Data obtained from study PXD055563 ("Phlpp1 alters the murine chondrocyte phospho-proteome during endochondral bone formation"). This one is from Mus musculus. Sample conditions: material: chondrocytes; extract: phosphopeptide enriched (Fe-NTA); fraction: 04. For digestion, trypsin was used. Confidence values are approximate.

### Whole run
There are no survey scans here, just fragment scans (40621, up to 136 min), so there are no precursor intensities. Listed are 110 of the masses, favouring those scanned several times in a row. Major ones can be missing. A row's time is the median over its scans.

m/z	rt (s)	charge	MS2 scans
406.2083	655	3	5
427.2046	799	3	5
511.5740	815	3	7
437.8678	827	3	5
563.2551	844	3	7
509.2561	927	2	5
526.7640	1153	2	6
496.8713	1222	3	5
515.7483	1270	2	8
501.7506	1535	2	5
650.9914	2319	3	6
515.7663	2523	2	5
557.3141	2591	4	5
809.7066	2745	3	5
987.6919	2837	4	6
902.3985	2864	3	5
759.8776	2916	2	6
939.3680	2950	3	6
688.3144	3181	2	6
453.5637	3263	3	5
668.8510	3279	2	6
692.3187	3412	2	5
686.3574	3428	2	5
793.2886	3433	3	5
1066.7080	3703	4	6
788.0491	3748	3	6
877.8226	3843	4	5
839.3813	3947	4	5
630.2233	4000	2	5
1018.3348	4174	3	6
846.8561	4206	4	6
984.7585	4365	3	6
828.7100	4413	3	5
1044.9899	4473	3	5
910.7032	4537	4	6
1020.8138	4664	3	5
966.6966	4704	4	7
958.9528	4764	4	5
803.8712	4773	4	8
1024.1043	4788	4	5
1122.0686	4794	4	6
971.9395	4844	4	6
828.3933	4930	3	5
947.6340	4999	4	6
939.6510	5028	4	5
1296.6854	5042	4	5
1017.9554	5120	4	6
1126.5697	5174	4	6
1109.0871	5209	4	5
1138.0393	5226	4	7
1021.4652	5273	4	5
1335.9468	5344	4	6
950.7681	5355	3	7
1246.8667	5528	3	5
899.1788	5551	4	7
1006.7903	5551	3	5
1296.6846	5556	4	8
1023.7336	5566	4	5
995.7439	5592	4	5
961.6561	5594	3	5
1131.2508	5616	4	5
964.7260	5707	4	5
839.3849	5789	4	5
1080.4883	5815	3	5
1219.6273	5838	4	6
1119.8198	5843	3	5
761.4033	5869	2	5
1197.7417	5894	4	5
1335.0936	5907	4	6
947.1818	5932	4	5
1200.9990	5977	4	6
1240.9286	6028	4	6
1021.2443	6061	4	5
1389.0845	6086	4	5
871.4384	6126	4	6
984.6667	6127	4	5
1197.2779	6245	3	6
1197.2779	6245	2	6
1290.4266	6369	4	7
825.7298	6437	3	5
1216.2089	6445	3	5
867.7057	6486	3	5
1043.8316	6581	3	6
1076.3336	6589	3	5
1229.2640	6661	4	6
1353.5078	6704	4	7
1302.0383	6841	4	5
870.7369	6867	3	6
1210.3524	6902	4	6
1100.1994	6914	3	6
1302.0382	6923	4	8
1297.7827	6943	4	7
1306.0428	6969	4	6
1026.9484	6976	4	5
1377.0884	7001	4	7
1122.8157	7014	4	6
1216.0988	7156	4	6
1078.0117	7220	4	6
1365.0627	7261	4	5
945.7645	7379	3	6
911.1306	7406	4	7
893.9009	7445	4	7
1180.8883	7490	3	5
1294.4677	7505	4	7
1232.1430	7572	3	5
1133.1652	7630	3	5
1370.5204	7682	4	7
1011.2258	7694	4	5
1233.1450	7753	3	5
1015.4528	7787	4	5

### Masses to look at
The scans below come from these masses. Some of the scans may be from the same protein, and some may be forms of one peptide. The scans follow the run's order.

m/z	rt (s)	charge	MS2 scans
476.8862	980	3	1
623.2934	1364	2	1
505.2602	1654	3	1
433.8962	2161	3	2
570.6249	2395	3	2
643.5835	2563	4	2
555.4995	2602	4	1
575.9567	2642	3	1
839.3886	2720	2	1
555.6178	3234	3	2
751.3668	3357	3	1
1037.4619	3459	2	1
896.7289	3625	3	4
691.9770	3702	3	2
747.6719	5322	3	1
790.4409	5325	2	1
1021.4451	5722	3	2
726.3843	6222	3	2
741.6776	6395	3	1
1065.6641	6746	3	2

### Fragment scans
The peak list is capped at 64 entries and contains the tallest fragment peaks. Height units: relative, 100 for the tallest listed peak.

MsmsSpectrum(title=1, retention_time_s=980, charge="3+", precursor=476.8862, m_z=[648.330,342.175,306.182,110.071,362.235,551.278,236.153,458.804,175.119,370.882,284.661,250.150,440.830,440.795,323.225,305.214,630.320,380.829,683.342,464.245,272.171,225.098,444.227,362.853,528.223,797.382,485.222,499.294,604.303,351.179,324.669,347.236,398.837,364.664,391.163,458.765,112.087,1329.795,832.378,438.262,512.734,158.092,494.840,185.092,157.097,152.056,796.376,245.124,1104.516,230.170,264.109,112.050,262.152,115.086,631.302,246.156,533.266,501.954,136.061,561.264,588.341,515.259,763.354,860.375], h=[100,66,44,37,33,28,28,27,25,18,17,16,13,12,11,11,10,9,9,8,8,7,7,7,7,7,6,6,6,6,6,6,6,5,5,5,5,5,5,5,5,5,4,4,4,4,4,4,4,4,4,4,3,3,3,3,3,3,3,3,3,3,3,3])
Annotation:
- 175.119: y1 +R
- 262.152: y2 +S
- 464.245: y4 +TT
- 551.278: y5 +S
- 648.330: y6 +P
- 324.669: y6^2
- 763.354: y7 +D
- 362.235: b1 +[+304.2071]-G
- 499.294: b2 +H
- 250.150: b2^2
- 391.163: b4^2 +S[+79.9663]D
- 158.092: y1-NH3
- 245.124: y2-NH3
- 533.266: y5-H2O
- 630.320: y6-H2O
- 631.302: y6-NH3
- 832.378: y8-H3PO4
- 485.222: y9-H3PO4^2
- 284.661: b3-H3PO4^2
- 683.342: b4-H3PO4
- 342.175: b4-H3PO4^2
- 444.227: p-H3PO4^3
- 157.097: PS-CO internal
- 185.092: PS internal
- 110.071: imm. H
- 112.087: imm. R-NH3
- 305.214: cleaved tag
Best hit: [+304.2071]-GHS[+79.9663]DPSTTSR (prob. 99%)
Source protein: Receptor-interacting serine/threonine-protein kinase 1 (Ripk1, Q60855)

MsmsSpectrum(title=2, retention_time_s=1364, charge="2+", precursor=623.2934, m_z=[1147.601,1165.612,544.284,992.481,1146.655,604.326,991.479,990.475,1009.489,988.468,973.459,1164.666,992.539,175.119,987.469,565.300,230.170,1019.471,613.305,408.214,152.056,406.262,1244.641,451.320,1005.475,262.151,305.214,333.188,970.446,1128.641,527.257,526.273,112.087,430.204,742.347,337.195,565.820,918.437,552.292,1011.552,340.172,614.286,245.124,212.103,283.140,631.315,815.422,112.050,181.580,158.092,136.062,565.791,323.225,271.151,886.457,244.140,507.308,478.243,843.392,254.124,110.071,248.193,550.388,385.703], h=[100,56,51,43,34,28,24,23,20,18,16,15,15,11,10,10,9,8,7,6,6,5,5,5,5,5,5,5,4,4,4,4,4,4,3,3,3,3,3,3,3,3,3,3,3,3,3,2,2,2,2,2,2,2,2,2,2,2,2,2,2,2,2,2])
Annotation:
- 175.119: y1 +R
- 262.151: y2 +S
- 333.188: y3 +A
- 544.284: y5 +PN
- 406.262: b1 +[+304.2071]-T
- 158.092: y1-NH3
- 244.140: y2-H2O
- 245.124: y2-NH3
- 430.204: y4-NH3
- 526.273: y5-H2O
- 527.257: y5-NH3
- 613.305: y6-H3PO4
- 742.347: y7-H3PO4
- 604.326: b3-H3PO4
- 815.422: b5-H3PO4
- 886.457: b6-H3PO4
- 507.308: a2
- 614.286: p-H2O^2
- 283.140: PNA internal
- 112.087: imm. R-NH3
- 305.214: cleaved tag
Best hit: [+304.2071]-TES[+79.9663]PNASR (prob. 98%)
Source protein: Bridge-like lipid transfer protein family member 1 (Bltp1, A2AAE1)

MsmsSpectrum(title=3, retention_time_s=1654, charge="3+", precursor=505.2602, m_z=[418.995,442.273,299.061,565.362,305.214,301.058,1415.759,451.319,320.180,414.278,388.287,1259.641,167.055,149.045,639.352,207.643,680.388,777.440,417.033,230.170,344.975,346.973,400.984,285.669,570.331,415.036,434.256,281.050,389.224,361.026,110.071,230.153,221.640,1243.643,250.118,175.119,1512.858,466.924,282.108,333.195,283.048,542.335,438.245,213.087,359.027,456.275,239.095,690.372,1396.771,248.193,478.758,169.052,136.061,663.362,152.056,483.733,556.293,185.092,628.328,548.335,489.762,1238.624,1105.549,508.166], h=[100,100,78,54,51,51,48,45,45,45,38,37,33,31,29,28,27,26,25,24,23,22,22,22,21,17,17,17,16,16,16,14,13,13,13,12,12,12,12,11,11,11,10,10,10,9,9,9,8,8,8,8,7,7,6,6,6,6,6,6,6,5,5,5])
Annotation:
- 451.319: y1 +K[+304.2071]
- 565.362: y2 +N
- 680.388: y3 +D
- 777.440: y4 +P
- 389.224: y4^2
- 442.273: b1 +[+304.2071]-H
- 221.640: b1^2
- 570.331: b2 +Q
- 285.669: b2^2
- 548.335: y2-NH3
- 663.362: y3-NH3
- 639.352: b3-H3PO4
- 320.180: b3-H3PO4^2
- 414.278: a1
- 542.335: a2
- 110.071: imm. H
- 305.214: cleaved tag
Best hit: [+304.2071]-HQS[+79.9663]PDNK[+304.2071] (prob. 99%)
Source protein: Zinc finger protein 367 (Znf367, Q0VDT2)

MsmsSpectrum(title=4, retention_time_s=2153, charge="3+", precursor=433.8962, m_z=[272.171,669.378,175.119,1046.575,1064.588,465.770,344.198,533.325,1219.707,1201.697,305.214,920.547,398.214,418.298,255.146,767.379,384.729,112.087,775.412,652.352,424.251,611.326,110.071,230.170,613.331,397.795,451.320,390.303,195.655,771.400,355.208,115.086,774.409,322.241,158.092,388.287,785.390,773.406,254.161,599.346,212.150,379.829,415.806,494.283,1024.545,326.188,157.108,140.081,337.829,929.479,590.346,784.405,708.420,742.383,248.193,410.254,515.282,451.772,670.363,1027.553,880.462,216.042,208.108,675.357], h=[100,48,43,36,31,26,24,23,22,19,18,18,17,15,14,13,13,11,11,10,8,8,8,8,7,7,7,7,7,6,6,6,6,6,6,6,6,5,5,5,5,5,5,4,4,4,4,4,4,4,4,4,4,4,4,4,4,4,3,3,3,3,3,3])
Annotation:
- 175.119: y1 +R
- 272.171: y2 +P
- 418.298: b1 +[+304.2071]-I
- 533.325: b2 +D
- 590.346: b3 +G
- 424.251: b5^2 +TR
- 157.108: y1-H2O
- 158.092: y1-NH3
- 254.161: y2-H2O
- 255.146: y2-NH3
- 355.208: y3-H3PO4
- 669.378: y6-H3PO4
- 784.405: y7-H3PO4
- 465.770: b6-H3PO4^2
- 390.303: a1
- 112.087: imm. R-NH3
- 305.214: cleaved tag
Best hit: [+304.2071]-IDGTRT[+79.9663]PR (prob. 99%)
Source protein: Upstream stimulatory factor 2 (Usf2, Q64705)

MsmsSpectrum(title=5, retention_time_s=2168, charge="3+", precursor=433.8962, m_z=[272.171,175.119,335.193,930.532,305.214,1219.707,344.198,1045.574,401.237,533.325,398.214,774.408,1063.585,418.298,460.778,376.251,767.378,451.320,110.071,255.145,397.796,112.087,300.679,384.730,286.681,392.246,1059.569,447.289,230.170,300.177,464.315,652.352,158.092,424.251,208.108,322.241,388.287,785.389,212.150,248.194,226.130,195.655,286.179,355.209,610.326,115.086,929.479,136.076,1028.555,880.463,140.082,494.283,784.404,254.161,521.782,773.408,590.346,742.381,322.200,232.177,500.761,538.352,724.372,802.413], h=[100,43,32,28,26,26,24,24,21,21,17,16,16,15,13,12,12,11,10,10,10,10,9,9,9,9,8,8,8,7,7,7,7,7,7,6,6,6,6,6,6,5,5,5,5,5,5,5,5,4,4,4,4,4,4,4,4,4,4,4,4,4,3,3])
The same precursor as scan 4 and at about the same time. Shared peaks include scan 4's b1, b2, b3, b5^2, y1 and y2.
Annotation:
- 175.119: y1 +R
- 272.171: y2 +P
- 418.298: b1 +[+304.2071]-I
- 533.325: b2 +D
- 590.346: b3 +G
- 424.251: b5^2 +TR
- 158.092: y1-NH3
- 254.161: y2-H2O
- 255.145: y2-NH3
- 355.209: y3-H3PO4
- 335.193: y6-H3PO4^2
- 784.404: y7-H3PO4
- 930.532: b6-H3PO4
- 401.237: p-H3PO4^3
- 112.087: imm. R-NH3
- 305.214: cleaved tag
Best hit: [+304.2071]-IDGTRT[+79.9663]PR (prob. 98%)
Source protein: Upstream stimulatory factor 2 (Usf2, Q64705)

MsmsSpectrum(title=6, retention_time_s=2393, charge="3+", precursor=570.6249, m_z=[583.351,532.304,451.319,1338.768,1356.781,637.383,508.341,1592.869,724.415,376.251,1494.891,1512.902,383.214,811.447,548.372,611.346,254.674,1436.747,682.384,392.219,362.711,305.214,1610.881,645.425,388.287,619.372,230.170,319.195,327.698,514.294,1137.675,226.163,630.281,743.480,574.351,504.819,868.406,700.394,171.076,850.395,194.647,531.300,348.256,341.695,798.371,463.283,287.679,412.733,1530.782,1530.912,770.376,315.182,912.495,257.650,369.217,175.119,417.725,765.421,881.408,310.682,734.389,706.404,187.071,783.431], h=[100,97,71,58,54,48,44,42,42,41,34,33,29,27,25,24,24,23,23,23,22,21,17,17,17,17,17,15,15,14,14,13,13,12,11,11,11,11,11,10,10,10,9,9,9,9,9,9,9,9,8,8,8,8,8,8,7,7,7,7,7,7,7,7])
Annotation:
- 451.319: y1 +K[+304.2071]
- 226.163: y1^2
- 508.341: y2 +G
- 254.674: y2^2
- 637.383: y3 +E
- 319.195: y3^2
- 619.372: y3-H2O
- 310.682: y3-NH3^2
- 305.214: cleaved tag
Best hit: [+304.2071]-SVEAGGS[+79.9663]TEGK[+304.2071] (prob. 75%); [+304.2071]-SVEAGGST[+79.9663]EGK[+304.2071] (prob. 10%); something unlisted (prob. 15%)
The doubt is over which residue is modified.
Source protein: Solute carrier family 23 member 2 (Slc23a2, Q9EPR4)

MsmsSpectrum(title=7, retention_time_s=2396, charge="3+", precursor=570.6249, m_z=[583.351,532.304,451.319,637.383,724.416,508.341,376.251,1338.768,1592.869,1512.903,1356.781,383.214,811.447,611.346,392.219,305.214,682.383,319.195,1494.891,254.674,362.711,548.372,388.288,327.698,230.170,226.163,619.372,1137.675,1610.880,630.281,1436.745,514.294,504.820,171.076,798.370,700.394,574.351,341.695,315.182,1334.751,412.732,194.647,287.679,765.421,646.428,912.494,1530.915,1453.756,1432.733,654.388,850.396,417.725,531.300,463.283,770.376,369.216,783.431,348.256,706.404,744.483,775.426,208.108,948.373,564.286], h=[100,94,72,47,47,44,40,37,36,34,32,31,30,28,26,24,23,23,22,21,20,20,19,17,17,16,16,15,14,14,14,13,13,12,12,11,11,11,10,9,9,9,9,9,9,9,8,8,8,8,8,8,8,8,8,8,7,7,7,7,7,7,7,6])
Annotation:
- 451.319: y1 +K[+304.2071]
- 226.163: y1^2
- 508.341: y2 +G
- 254.674: y2^2
- 637.383: y3 +E
- 319.195: y3^2
- 619.372: y3-H2O
- 305.214: cleaved tag
Best hit: [+304.2071]-SVEAGGS[+79.9663]TEGK[+304.2071] (prob. 60%); [+304.2071]-S[+79.9663]VEAGGSTEGK[+304.2071] (prob. 15%); [+304.2071]-SVEAGGST[+79.9663]EGK[+304.2071] (prob. 5%); something unlisted (prob. 20%)
The doubt is over which residue is modified.
Source protein: Solute carrier family 23 member 2 (Slc23a2, Q9EPR4)

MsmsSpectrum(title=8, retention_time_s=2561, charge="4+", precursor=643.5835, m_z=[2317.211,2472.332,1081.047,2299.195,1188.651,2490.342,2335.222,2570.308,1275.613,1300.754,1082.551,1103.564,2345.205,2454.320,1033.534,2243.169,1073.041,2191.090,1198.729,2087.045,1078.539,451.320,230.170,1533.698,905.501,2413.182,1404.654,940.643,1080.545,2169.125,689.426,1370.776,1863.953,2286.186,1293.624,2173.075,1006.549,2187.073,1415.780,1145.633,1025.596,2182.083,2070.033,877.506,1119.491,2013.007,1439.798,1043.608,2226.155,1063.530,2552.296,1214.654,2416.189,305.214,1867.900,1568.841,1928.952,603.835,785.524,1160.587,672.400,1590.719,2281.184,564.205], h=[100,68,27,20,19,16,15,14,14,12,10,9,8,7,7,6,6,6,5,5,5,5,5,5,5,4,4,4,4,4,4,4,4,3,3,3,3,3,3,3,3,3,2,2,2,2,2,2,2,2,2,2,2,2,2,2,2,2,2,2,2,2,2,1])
Annotation:
- 451.320: y1 +K[+304.2071]
- 940.643: y3 +GK[+304.2071]
- 1198.729: y5 +EE
- 1370.776: y7 +GD
- 689.426: b3 +[+304.2071]-RVE
- 905.501: b5 +SE
- 1439.798: y8-H3PO4
- 1568.841: y9-H3PO4
- 672.400: b3-NH3
- 1103.564: b7-H3PO4
- 1160.587: b8-H3PO4
- 1275.613: b9-H3PO4
- 1404.654: b10-H3PO4
- 1533.698: b11-H3PO4
- 1590.719: b12-H3PO4
- 877.506: a5
- 305.214: cleaved tag
Best hit: [+304.2071]-RVESEES[+79.9663]GDEEGK[+304.2071]K[+304.2071] (prob. 90%)
Source protein: Protein phosphatase 1 regulatory subunit 7 (Ppp1r7, Q3UM45)

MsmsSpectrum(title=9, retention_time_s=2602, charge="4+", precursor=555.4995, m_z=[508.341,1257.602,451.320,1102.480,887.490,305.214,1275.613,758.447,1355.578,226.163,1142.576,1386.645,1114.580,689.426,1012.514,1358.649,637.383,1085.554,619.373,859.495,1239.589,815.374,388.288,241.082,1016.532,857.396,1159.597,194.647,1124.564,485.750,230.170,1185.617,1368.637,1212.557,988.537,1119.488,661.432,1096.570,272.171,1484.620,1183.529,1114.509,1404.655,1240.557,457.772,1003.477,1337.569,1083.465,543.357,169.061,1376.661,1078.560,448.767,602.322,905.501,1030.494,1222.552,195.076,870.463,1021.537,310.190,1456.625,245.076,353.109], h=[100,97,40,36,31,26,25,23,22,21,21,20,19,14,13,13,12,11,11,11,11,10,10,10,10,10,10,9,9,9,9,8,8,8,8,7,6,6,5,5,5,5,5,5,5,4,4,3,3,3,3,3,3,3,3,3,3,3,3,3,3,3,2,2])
Annotation:
- 451.320: y1 +K[+304.2071]
- 226.163: y1^2
- 508.341: y2 +G
- 637.383: y3 +E
- 689.426: b3 +[+304.2071]-RVE
- 1114.509: b6 +S[+79.9663]EE
- 619.373: y3-H2O
- 310.190: y3-H2O^2
- 543.357: b2-NH3
- 758.447: b4-H3PO4
- 887.490: b5-H3PO4
- 1016.532: b6-H3PO4
- 1183.529: b7-H3PO4
- 1240.557: b8-H3PO4
- 1355.578: b9-H3PO4
- 1484.620: b10-H3PO4
- 661.432: a3
- 305.214: cleaved tag
Best hit: [+304.2071]-RVES[+79.9663]EES[+79.9663]GDEEGK[+304.2071] (prob. 99%)
Source protein: Protein phosphatase 1 regulatory subunit 7 (Ppp1r7, Q3UM45)

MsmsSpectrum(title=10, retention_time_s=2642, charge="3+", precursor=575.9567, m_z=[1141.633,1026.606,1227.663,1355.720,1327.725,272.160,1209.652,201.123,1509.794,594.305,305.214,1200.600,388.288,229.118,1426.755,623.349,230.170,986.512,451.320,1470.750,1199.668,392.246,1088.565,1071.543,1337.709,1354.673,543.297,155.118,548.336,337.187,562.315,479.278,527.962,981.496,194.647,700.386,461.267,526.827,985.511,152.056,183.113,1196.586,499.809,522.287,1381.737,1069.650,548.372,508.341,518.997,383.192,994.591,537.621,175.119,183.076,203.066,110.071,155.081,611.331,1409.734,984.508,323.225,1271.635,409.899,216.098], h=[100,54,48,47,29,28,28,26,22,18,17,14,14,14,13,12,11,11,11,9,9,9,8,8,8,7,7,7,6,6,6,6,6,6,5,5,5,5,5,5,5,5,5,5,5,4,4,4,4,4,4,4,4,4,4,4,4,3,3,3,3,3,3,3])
Annotation:
- 392.246: b1 +[+304.2071]-S
- 479.278: b2 +S
- 594.305: b3 +D
- 1026.606: b4 +K[+304.2071]
- 1141.633: b5 +D
- 201.123: y2-H3PO4
- 272.160: y3-H3PO4
- 461.267: b2-H2O
- 562.315: b5-H2O^2
- 543.297: p-H3PO4^3
- 305.214: cleaved tag
Best hit: [+304.2071]-SSDK[+304.2071]DSQAT[+79.9663]V (prob. 95%)
Source protein: Solute carrier family 23 member 2 (Slc23a2, Q9EPR4)

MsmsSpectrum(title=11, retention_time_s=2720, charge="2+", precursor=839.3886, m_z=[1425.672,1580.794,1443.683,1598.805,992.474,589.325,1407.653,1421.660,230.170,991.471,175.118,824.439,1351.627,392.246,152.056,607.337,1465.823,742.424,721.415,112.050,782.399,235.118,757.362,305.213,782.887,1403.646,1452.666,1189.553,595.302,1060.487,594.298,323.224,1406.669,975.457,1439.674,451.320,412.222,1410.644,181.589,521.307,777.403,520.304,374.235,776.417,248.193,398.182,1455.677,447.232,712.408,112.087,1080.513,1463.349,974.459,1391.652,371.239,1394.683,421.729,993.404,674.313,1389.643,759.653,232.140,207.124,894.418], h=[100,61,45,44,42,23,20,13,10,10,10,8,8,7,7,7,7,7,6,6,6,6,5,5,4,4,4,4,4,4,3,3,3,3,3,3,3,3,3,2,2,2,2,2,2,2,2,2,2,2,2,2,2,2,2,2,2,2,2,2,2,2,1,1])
Annotation:
- 175.118: y1 +R
- 232.140: y2 +G
- 447.232: y4 +QS
- 594.298: y5 +F
- 757.362: y6 +Y
- 894.418: y7 +H
- 991.471: y8 +P
- 392.246: b1 +[+304.2071]-S
- 520.304: b2 +Q
- 1060.487: y9-H3PO4
- 589.325: b3-H3PO4
- 412.222: b5-H3PO4^2
- 112.087: imm. R-NH3
- 305.213: cleaved tag
Best hit: [+304.2071]-SQS[+79.9663]PHYFQSGR (prob. 90%)
Source protein: G patch domain-containing protein 8 (Gpatch8, A2A6A1)

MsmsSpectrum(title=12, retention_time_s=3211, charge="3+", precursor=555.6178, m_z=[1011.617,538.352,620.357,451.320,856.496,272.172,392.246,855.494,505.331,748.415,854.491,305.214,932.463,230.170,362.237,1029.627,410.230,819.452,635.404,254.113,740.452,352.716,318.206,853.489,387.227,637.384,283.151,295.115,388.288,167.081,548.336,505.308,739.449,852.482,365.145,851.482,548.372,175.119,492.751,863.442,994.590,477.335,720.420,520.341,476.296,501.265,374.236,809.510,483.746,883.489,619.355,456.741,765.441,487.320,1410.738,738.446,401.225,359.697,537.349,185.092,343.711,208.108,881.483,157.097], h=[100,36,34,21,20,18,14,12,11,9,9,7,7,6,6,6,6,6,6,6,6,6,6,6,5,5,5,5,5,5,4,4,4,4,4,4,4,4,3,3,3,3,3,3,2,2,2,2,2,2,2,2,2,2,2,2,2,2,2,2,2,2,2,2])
Annotation:
- 451.320: y1 +K[+304.2071]
- 538.352: y2 +S
- 635.404: y3 +P
- 318.206: y3^2
- 392.246: b1 +[+304.2071]-S
- 505.331: b2 +L
- 620.357: b3 +D
- 748.415: b4 +Q
- 863.442: b5 +D
- 520.341: y2-H2O
- 352.716: y4-H3PO4^2
- 819.452: y5-H3PO4
- 410.230: y5-H3PO4^2
- 487.320: b2-H2O
- 932.463: b6-H3PO4
- 477.335: a2
- 720.420: a4
- 305.214: cleaved tag
Best hit: [+304.2071]-SLDQDS[+79.9663]PSK[+304.2071] (prob. 99%)
Source protein: Bridge-like lipid transfer protein family member 1 (Bltp1, A2AAE1)

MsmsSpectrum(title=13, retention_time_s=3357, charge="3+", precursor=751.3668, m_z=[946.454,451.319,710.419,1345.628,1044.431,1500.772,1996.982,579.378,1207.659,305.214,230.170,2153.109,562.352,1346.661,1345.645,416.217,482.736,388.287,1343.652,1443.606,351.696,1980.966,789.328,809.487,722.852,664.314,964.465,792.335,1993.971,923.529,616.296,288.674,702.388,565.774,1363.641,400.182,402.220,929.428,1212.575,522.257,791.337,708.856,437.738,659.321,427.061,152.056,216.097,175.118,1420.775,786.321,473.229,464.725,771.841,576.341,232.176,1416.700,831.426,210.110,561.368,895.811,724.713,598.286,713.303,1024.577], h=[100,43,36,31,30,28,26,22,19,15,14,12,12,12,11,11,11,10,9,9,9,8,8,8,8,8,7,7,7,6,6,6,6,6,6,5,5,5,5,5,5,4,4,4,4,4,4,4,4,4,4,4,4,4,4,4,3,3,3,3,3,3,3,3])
Annotation:
- 451.319: y1 +K[+304.2071]
- 579.378: y2 +Q
- 710.419: y3 +M
- 809.487: y4 +V
- 923.529: y5 +N
- 1024.577: y6 +T
- 576.341: b2 +[+304.2071]-RD
- 288.674: b2^2
- 1044.431: b6
- 1443.606: b10
- 771.841: b11^2 +V
- 561.368: y2-H2O
- 562.352: y2-NH3
- 702.388: b4-H3PO4
- 351.696: b4-H3PO4^2
- 831.426: b5-H3PO4
- 416.217: b5-H3PO4^2
- 946.454: b6-H3PO4
- 522.257: b7-H3PO4^2
- 565.774: b8-H3PO4^2
- 616.296: b9-H3PO4^2
- 1345.628: b10-H3PO4
- 713.303: b10-H2O^2
- 722.852: b11-H3PO4^2
- 216.097: TN internal
- 400.182: PSTN internal
- 305.214: cleaved tag
Best hit: [+304.2071]-RDGS[+79.9663]EDPSTNVMQK[+304.2071] (prob. 99%)
Source protein: Nonsense-mediated mRNA decay factor SMG9 (Smg9, Q9DB90)

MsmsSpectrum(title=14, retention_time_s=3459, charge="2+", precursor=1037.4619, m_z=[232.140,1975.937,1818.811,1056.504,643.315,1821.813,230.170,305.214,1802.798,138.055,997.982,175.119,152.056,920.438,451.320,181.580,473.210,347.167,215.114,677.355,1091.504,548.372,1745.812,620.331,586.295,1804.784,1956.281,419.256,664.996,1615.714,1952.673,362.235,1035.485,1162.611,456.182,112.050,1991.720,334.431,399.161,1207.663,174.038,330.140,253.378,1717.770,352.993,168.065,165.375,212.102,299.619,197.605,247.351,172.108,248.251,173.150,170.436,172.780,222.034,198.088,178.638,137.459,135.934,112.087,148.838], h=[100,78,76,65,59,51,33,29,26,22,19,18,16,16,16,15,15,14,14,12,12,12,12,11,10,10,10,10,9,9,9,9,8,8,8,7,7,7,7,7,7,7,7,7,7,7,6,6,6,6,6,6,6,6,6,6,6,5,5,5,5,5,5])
Annotation:
- 175.119: y1 +R
- 232.140: y2 +G
- 347.167: y3 +D
- 362.235: b1 +[+304.2071]-G
- 419.256: b2 +G
- 620.331: b5 +GGS
- 677.355: b6 +G
- 920.438: b8 +QD
- 1091.504: b10 +NG
- 215.114: y2-NH3
- 330.140: y3-NH3
- 473.210: y5-H3PO4
- 586.295: y6-H3PO4
- 643.315: y7-H3PO4
- 1056.504: y11-H3PO4
- 112.087: imm. R-NH3
- 305.214: cleaved tag
Best hit: [+304.2071]-GGGGSGQDNGLEGLGS[+79.9663]DGR (prob. 99%)
Source protein: U1 small nuclear ribonucleoprotein 70 kDa (Snrnp70, Q62376)

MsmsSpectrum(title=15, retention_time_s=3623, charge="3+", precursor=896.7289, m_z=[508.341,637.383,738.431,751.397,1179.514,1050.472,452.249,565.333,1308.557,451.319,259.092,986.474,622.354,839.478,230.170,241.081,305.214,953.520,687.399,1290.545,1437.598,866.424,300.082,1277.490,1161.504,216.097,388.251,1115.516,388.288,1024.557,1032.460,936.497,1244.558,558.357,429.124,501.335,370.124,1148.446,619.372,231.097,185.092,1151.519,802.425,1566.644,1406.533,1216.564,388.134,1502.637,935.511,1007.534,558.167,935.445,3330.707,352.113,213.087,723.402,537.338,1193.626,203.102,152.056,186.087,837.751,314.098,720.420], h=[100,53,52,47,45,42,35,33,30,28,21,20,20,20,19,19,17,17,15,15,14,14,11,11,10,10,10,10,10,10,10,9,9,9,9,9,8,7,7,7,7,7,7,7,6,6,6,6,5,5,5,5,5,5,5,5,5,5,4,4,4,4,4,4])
Annotation:
- 451.319: y1 +K[+304.2071]
- 508.341: y2 +G
- 637.383: y3 +E
- 738.431: y4 +T
- 839.478: y5 +T
- 953.520: y6 +N
- 1024.557: y7 +A
- 452.249: b1 +[+304.2071]-M[+15.9949]
- 565.333: b2 +L
- 622.354: b3 +G
- 751.397: b4 +E
- 866.424: b5 +D
- 1148.446: b7 +S[+79.9663]D
- 1277.490: b8 +E
- 1406.533: b9 +E
- 619.372: y3-H2O
- 720.420: y4-H2O
- 935.511: y6-H2O
- 936.497: y6-NH3
- 1007.534: y7-NH3
- 501.335: b2-CH4SO
- 558.357: b3-CH4SO
- 687.399: b4-CH4SO
- 802.425: b5-CH4SO
- 935.445: b6-H3PO4
- 1050.472: b7-H3PO4
- 1179.514: b8-H3PO4
- 1308.557: b9-H3PO4
- 1437.598: b10-H3PO4
- 1566.644: b11-H3PO4
- 537.338: a2
- 723.402: a4
- 185.092: TT-H2O internal
- 186.087: AN internal
- 203.102: TT internal
- 213.087: TE-H2O internal
- 216.097: NT internal
- 231.097: TE internal
- 241.081: EE-H2O internal
- 259.092: EE internal
- 370.124: EEE-H2O internal
- 388.134: EEE internal
- 305.214: cleaved tag
Best hit: [+304.2071]-M[+15.9949]LGEDS[+79.9663]DEEEEANTTEGK[+304.2071] (prob. 99%)
Source protein: Solute carrier family 4 (anion exchanger), member 1, adaptor protein (Slc4a1ap, E9PX68)

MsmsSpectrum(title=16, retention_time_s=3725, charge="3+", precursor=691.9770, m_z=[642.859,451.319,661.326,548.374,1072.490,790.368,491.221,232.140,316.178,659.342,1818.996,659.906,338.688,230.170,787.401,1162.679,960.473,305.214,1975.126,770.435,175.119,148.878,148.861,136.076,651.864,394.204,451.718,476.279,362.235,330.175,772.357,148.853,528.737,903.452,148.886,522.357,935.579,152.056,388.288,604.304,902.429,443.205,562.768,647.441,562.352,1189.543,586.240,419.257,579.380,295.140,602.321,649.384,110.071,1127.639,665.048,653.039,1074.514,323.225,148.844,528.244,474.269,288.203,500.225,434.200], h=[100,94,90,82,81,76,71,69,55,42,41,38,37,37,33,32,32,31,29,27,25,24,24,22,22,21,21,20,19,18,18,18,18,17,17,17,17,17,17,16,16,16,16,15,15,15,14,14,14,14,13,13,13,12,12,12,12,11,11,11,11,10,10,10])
The same neutral mass as scan 14, at another charge, but 4 min later. A modification may sit on another residue here, which would move the fragments between the two sites. Shared peaks include scan 14's b1, b2, y1 and y2.
Annotation:
- 175.119: y1 +R
- 232.140: y2 +G
- 434.200: y4 +SD
- 491.221: y5 +G
- 604.304: y6 +L
- 661.326: y7 +G
- 790.368: y8 +E
- 903.452: y9 +L
- 960.473: y10 +G
- 1074.514: y11 +N
- 1189.543: y12 +D
- 362.235: b1 +[+304.2071]-G
- 419.257: b2 +G
- 476.279: b3 +G
- 772.357: y8-H2O
- 602.321: b5-H3PO4
- 659.342: b6-H3PO4
- 787.401: b7-H3PO4
- 902.429: b8-H3PO4
- 305.214: cleaved tag
Best hit: [+304.2071]-GGGGS[+79.9663]GQDNGLEGLGSDGR (prob. 99%)
Source protein: U1 small nuclear ribonucleoprotein 70 kDa (Snrnp70, Q62376)

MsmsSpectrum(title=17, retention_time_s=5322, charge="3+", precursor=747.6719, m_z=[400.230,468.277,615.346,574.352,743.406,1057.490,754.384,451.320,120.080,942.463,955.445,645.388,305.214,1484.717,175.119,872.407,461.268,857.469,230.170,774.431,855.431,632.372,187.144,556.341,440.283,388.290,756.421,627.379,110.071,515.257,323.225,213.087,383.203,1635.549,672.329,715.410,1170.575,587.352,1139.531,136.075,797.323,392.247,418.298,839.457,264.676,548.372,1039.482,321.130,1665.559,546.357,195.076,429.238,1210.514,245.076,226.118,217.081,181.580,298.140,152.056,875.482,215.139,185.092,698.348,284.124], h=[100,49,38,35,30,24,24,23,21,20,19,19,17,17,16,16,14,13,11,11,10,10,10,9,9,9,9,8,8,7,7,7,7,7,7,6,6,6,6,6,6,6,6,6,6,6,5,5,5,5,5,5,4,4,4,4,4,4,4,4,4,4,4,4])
Annotation:
- 175.119: y1 +R
- 400.230: y3 +PQ
- 515.257: y4 +D
- 392.247: b1 +[+304.2071]-S
- 672.329: b3 +S[+79.9663]L
- 872.407: b5 +AE
- 383.203: y3-NH3
- 754.384: y7-H3PO4
- 855.431: y8-H3PO4
- 942.463: y9-H3PO4
- 1057.490: y10-H3PO4
- 1170.575: y11-H3PO4
- 461.268: b2-H3PO4
- 574.352: b3-H3PO4
- 645.388: b4-H3PO4
- 774.431: b5-H3PO4
- 875.482: b6-H3PO4
- 955.445: b6-H2O
- 185.092: DP-CO internal
- 187.144: TL-CO internal
- 213.087: DP internal
- 215.139: TL internal
- 226.118: PQ internal
- 305.214: cleaved tag
Best hit: [+304.2071]-SS[+79.9663]LAETLDSTGS[+79.9663]LDPQR (prob. 80%); [+304.2071]-SS[+79.9663]LAETLDST[+79.9663]GSLDPQR (prob. 10%)
The doubt is over which residue is modified.
Source protein: Solute carrier family 23 member 2 (Slc23a2, Q9EPR4)

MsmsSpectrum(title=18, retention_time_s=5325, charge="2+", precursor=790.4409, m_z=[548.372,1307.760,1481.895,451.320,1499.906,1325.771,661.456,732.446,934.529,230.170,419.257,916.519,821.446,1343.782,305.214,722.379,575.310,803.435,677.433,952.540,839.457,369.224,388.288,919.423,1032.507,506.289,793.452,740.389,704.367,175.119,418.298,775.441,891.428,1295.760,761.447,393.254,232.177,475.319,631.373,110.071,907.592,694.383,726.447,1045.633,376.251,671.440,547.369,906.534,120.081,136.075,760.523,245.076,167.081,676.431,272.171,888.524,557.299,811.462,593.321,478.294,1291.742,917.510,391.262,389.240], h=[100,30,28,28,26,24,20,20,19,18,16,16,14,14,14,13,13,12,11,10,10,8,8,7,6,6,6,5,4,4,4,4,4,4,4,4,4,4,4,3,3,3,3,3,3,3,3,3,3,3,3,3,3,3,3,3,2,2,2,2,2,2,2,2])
Annotation:
- 451.320: y1 +K[+304.2071]
- 548.372: y2 +P
- 661.456: y3 +L
- 760.523: y4 +V
- 907.592: y5 +F
- 419.257: b1 +[+304.2071]-N
- 506.289: b2 +S
- 919.423: b5 +S[+79.9663]FV
- 1032.507: b6 +L
- 575.310: b3-H3PO4
- 722.379: b4-H3PO4
- 821.446: b5-H3PO4
- 934.529: b6-H3PO4
- 391.262: a1
- 478.294: a2
- 891.428: a5
- 120.081: imm. F
- 305.214: cleaved tag
Best hit: [+304.2071]-NSS[+79.9663]FVLPK[+304.2071] (prob. 99%)
Source protein: Ras and Rab interactor 2 (Rin2, Q9D684)

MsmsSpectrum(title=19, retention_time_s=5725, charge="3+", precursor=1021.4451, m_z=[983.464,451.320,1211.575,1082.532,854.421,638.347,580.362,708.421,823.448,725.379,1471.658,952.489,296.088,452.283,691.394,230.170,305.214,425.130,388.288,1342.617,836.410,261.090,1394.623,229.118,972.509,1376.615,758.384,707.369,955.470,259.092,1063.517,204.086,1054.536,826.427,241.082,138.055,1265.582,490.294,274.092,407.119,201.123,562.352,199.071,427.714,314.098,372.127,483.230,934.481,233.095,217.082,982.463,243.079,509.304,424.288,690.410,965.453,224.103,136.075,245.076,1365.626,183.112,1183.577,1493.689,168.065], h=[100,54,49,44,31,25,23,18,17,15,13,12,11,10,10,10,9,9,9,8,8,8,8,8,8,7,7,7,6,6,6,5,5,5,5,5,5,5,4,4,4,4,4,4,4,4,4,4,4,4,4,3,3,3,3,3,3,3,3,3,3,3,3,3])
Annotation:
- 451.320: y1 +K[+304.2071]
- 580.362: y2 +E
- 708.421: y3 +Q
- 823.448: y4 +D
- 952.489: y5 +E
- 452.283: b1 +[+304.2071]-F
- 509.304: b2 +G
- 638.347: b3 +E
- 725.379: b4 +S
- 854.421: b5 +E
- 983.464: b6 +E
- 1082.532: b7 +V
- 1211.575: b8 +E
- 1342.617: b9 +M
- 1471.658: b10 +E
- 562.352: y2-H2O
- 690.410: y3-H2O
- 691.394: y3-NH3
- 934.481: y5-H2O
- 1063.517: y6-H2O
- 1265.582: y8-H3PO4
- 1394.623: y9-H3PO4
- 1493.689: y10-H3PO4
- 707.369: b4-H2O
- 836.410: b5-H2O
- 965.453: b6-H2O
- 424.288: a1
- 826.427: a5
- 955.470: a6
- 1054.536: a7
- 1183.577: a8
- 199.071: ES-H2O internal
- 201.123: EV-CO internal
- 217.082: ES internal
- 229.118: EV internal
- 233.095: EM-CO internal
- 241.082: EE-H2O internal
- 243.079: EM-H2O internal
- 245.076: DE internal
- 259.092: EE internal
- 261.090: EM internal
- 305.214: cleaved tag
Best hit: [+304.2071]-FGESEEVEMEVES[+79.9663]DEEDQEK[+304.2071] (prob. 99%)
Source protein: Splicing factor 3A subunit 1 (Sf3a1, Q8K4Z5)

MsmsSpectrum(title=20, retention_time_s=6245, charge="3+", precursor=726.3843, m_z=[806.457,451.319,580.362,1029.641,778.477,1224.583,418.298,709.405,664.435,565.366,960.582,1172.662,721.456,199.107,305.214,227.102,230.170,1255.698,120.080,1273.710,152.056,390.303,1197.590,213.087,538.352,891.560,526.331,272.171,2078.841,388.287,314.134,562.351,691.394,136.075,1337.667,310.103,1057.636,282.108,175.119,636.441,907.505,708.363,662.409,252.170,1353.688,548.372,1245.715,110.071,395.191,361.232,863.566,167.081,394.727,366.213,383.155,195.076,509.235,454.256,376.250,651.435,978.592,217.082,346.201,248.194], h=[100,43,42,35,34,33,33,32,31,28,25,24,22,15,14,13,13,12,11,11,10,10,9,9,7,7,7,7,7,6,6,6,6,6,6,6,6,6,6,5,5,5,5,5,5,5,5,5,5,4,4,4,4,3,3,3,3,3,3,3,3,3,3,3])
Annotation:
- 451.319: y1 +K[+304.2071]
- 580.362: y2 +E
- 709.405: y3 +E
- 806.457: y4 +P
- 907.505: y5 +T
- 454.256: y5^2
- 418.298: b1 +[+304.2071]-I
- 565.366: b2 +F
- 664.435: b3 +V
- 721.456: b4 +G
- 778.477: b5 +G
- 891.560: b6 +L
- 562.351: y2-H2O
- 691.394: y3-H2O
- 346.201: y3-H2O^2
- 394.727: y4-H2O^2
- 708.363: y11-H3PO4^2
- 960.582: b7-H3PO4
- 1057.636: b8-H3PO4
- 1172.662: b9-H3PO4
- 1273.710: b10-H3PO4
- 1353.688: b10-H2O
- 390.303: a1
- 636.441: a3
- 863.566: a6
- 199.107: TP internal
- 213.087: PD internal
- 217.082: DT internal
- 227.102: PE internal
- 314.134: PDT internal
- 120.080: imm. F
- 305.214: cleaved tag
Best hit: [+304.2071]-IFVGGLS[+79.9663]PDTPEEK[+304.2071] (prob. 99%)
Source protein: Heterogeneous nuclear ribonucleoprotein D0 (Hnrnpd, Q60668)

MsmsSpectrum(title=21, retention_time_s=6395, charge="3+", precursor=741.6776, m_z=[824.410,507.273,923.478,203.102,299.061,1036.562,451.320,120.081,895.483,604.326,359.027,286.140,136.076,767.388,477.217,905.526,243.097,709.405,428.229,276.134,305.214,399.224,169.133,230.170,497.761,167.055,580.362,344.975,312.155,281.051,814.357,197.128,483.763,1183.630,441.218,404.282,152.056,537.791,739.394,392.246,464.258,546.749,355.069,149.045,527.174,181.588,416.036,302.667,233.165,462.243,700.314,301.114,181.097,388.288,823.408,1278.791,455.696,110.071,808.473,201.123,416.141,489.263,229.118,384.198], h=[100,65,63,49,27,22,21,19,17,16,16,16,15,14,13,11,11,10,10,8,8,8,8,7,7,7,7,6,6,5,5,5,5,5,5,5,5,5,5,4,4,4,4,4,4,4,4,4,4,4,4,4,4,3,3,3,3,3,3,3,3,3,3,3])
Annotation:
- 203.102: y2 +PS
- 392.246: b1 +[+304.2071]-S
- 507.273: b2 +D
- 604.326: b3 +P
- 767.388: b4 +Y
- 824.410: b5 +G
- 923.478: b6 +V
- 1036.562: b7 +I
- 1183.630: b8 +F
- 286.140: y3-H3PO4
- 399.224: y4-H3PO4
- 700.314: y7-H3PO4
- 814.357: y8-H3PO4
- 489.263: b2-H2O
- 739.394: a4
- 895.483: a6
- 201.123: DL-CO internal
- 229.118: DL internal
- 276.134: FQ internal
- 301.114: NGE internal
- 416.141: NGED internal
- 120.081: imm. F
- 136.076: imm. Y
- 305.214: cleaved tag
Best hit: [+304.2071]-SDPYGVIFQNGEDLT[+79.9663]PS (prob. 99%)
Source protein: Ras and Rab interactor 2 (Rin2, Q9D684)

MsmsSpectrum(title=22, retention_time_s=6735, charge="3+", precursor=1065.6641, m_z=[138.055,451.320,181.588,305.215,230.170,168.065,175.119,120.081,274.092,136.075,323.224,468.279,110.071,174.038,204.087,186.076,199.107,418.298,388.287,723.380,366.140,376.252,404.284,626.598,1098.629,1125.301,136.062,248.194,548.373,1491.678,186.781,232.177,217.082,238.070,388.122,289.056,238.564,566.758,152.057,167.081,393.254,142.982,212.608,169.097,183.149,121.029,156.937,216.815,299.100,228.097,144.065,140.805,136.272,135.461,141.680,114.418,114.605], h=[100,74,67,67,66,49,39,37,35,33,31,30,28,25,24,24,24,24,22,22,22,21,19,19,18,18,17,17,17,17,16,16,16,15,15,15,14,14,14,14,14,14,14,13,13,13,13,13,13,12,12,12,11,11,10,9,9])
Annotation: nothing assigned
Best hit: no peptide assigned

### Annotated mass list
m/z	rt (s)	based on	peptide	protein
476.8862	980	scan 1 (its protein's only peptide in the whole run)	[+304.2071]-GHS[+79.9663]DPSTTSR	Ripk1 (rests on one peptide)
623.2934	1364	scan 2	[+304.2071]-TES[+79.9663]PNASR	Bltp1
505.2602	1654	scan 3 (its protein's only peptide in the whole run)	[+304.2071]-HQS[+79.9663]PDNK[+304.2071]	Znf367 (rests on one peptide)
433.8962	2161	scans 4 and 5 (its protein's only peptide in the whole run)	[+304.2071]-IDGTRT[+79.9663]PR	Usf2 (rests on one peptide)
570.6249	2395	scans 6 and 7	[+304.2071]-SVEAGGS[+79.9663]TEGK[+304.2071] (site uncertain)	Slc23a2
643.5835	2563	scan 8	[+304.2071]-RVESEES[+79.9663]GDEEGK[+304.2071]K[+304.2071]	Ppp1r7
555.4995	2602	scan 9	[+304.2071]-RVES[+79.9663]EES[+79.9663]GDEEGK[+304.2071]	Ppp1r7
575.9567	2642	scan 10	[+304.2071]-SSDK[+304.2071]DSQAT[+79.9663]V	Slc23a2
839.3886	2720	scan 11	[+304.2071]-SQS[+79.9663]PHYFQSGR	Gpatch8
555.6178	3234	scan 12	[+304.2071]-SLDQDS[+79.9663]PSK[+304.2071]	Bltp1
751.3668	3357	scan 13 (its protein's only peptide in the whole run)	[+304.2071]-RDGS[+79.9663]EDPSTNVMQK[+304.2071]	Smg9 (rests on one peptide)
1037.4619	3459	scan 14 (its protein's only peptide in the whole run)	[+304.2071]-GGGGSGQDNGLEGLGS[+79.9663]DGR	Snrnp70 (rests on one peptide)
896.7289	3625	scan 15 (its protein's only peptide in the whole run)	[+304.2071]-M[+15.9949]LGEDS[+79.9663]DEEEEANTTEGK[+304.2071]	Slc4a1ap (rests on one peptide)
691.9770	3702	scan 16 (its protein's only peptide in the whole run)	[+304.2071]-GGGGS[+79.9663]GQDNGLEGLGSDGR	Snrnp70 (rests on one peptide)
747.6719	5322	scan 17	[+304.2071]-SS[+79.9663]LAETLDSTGS[+79.9663]LDPQR (site uncertain)	Slc23a2
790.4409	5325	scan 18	[+304.2071]-NSS[+79.9663]FVLPK[+304.2071]	Rin2
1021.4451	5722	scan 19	[+304.2071]-FGESEEVEMEVES[+79.9663]DEEDQEK[+304.2071]	Sf3a1
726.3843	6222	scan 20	[+304.2071]-IFVGGLS[+79.9663]PDTPEEK[+304.2071]	Hnrnpd
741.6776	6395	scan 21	[+304.2071]-SDPYGVIFQNGEDLT[+79.9663]PS	Rin2
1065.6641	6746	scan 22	unassigned	-

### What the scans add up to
- Scans 2 and 12: 2 peptides of Bridge-like lipid transfer protein family member 1 (Bltp1, A2AAE1). These scans cover residues 3830-3838 and 3892-3899 of its 5005 residues.
- Scans 6, 7, 10 and 17: 3 peptides of Solute carrier family 23 member 2 (Slc23a2, Q9EPR4). These scans cover residues 12-22, 70-86 and 639-648 of its 648 residues.
- Scans 8 and 9: 2 peptides of Protein phosphatase 1 regulatory subunit 7 (Ppp1r7, Q3UM45). These scans cover residues 21-34 of its 361 residues.
- Scans 18 and 21: 2 peptides of Ras and Rab interactor 2 (Rin2, Q9D684). These scans cover residues 493-500 and 887-903 of its 903 residues.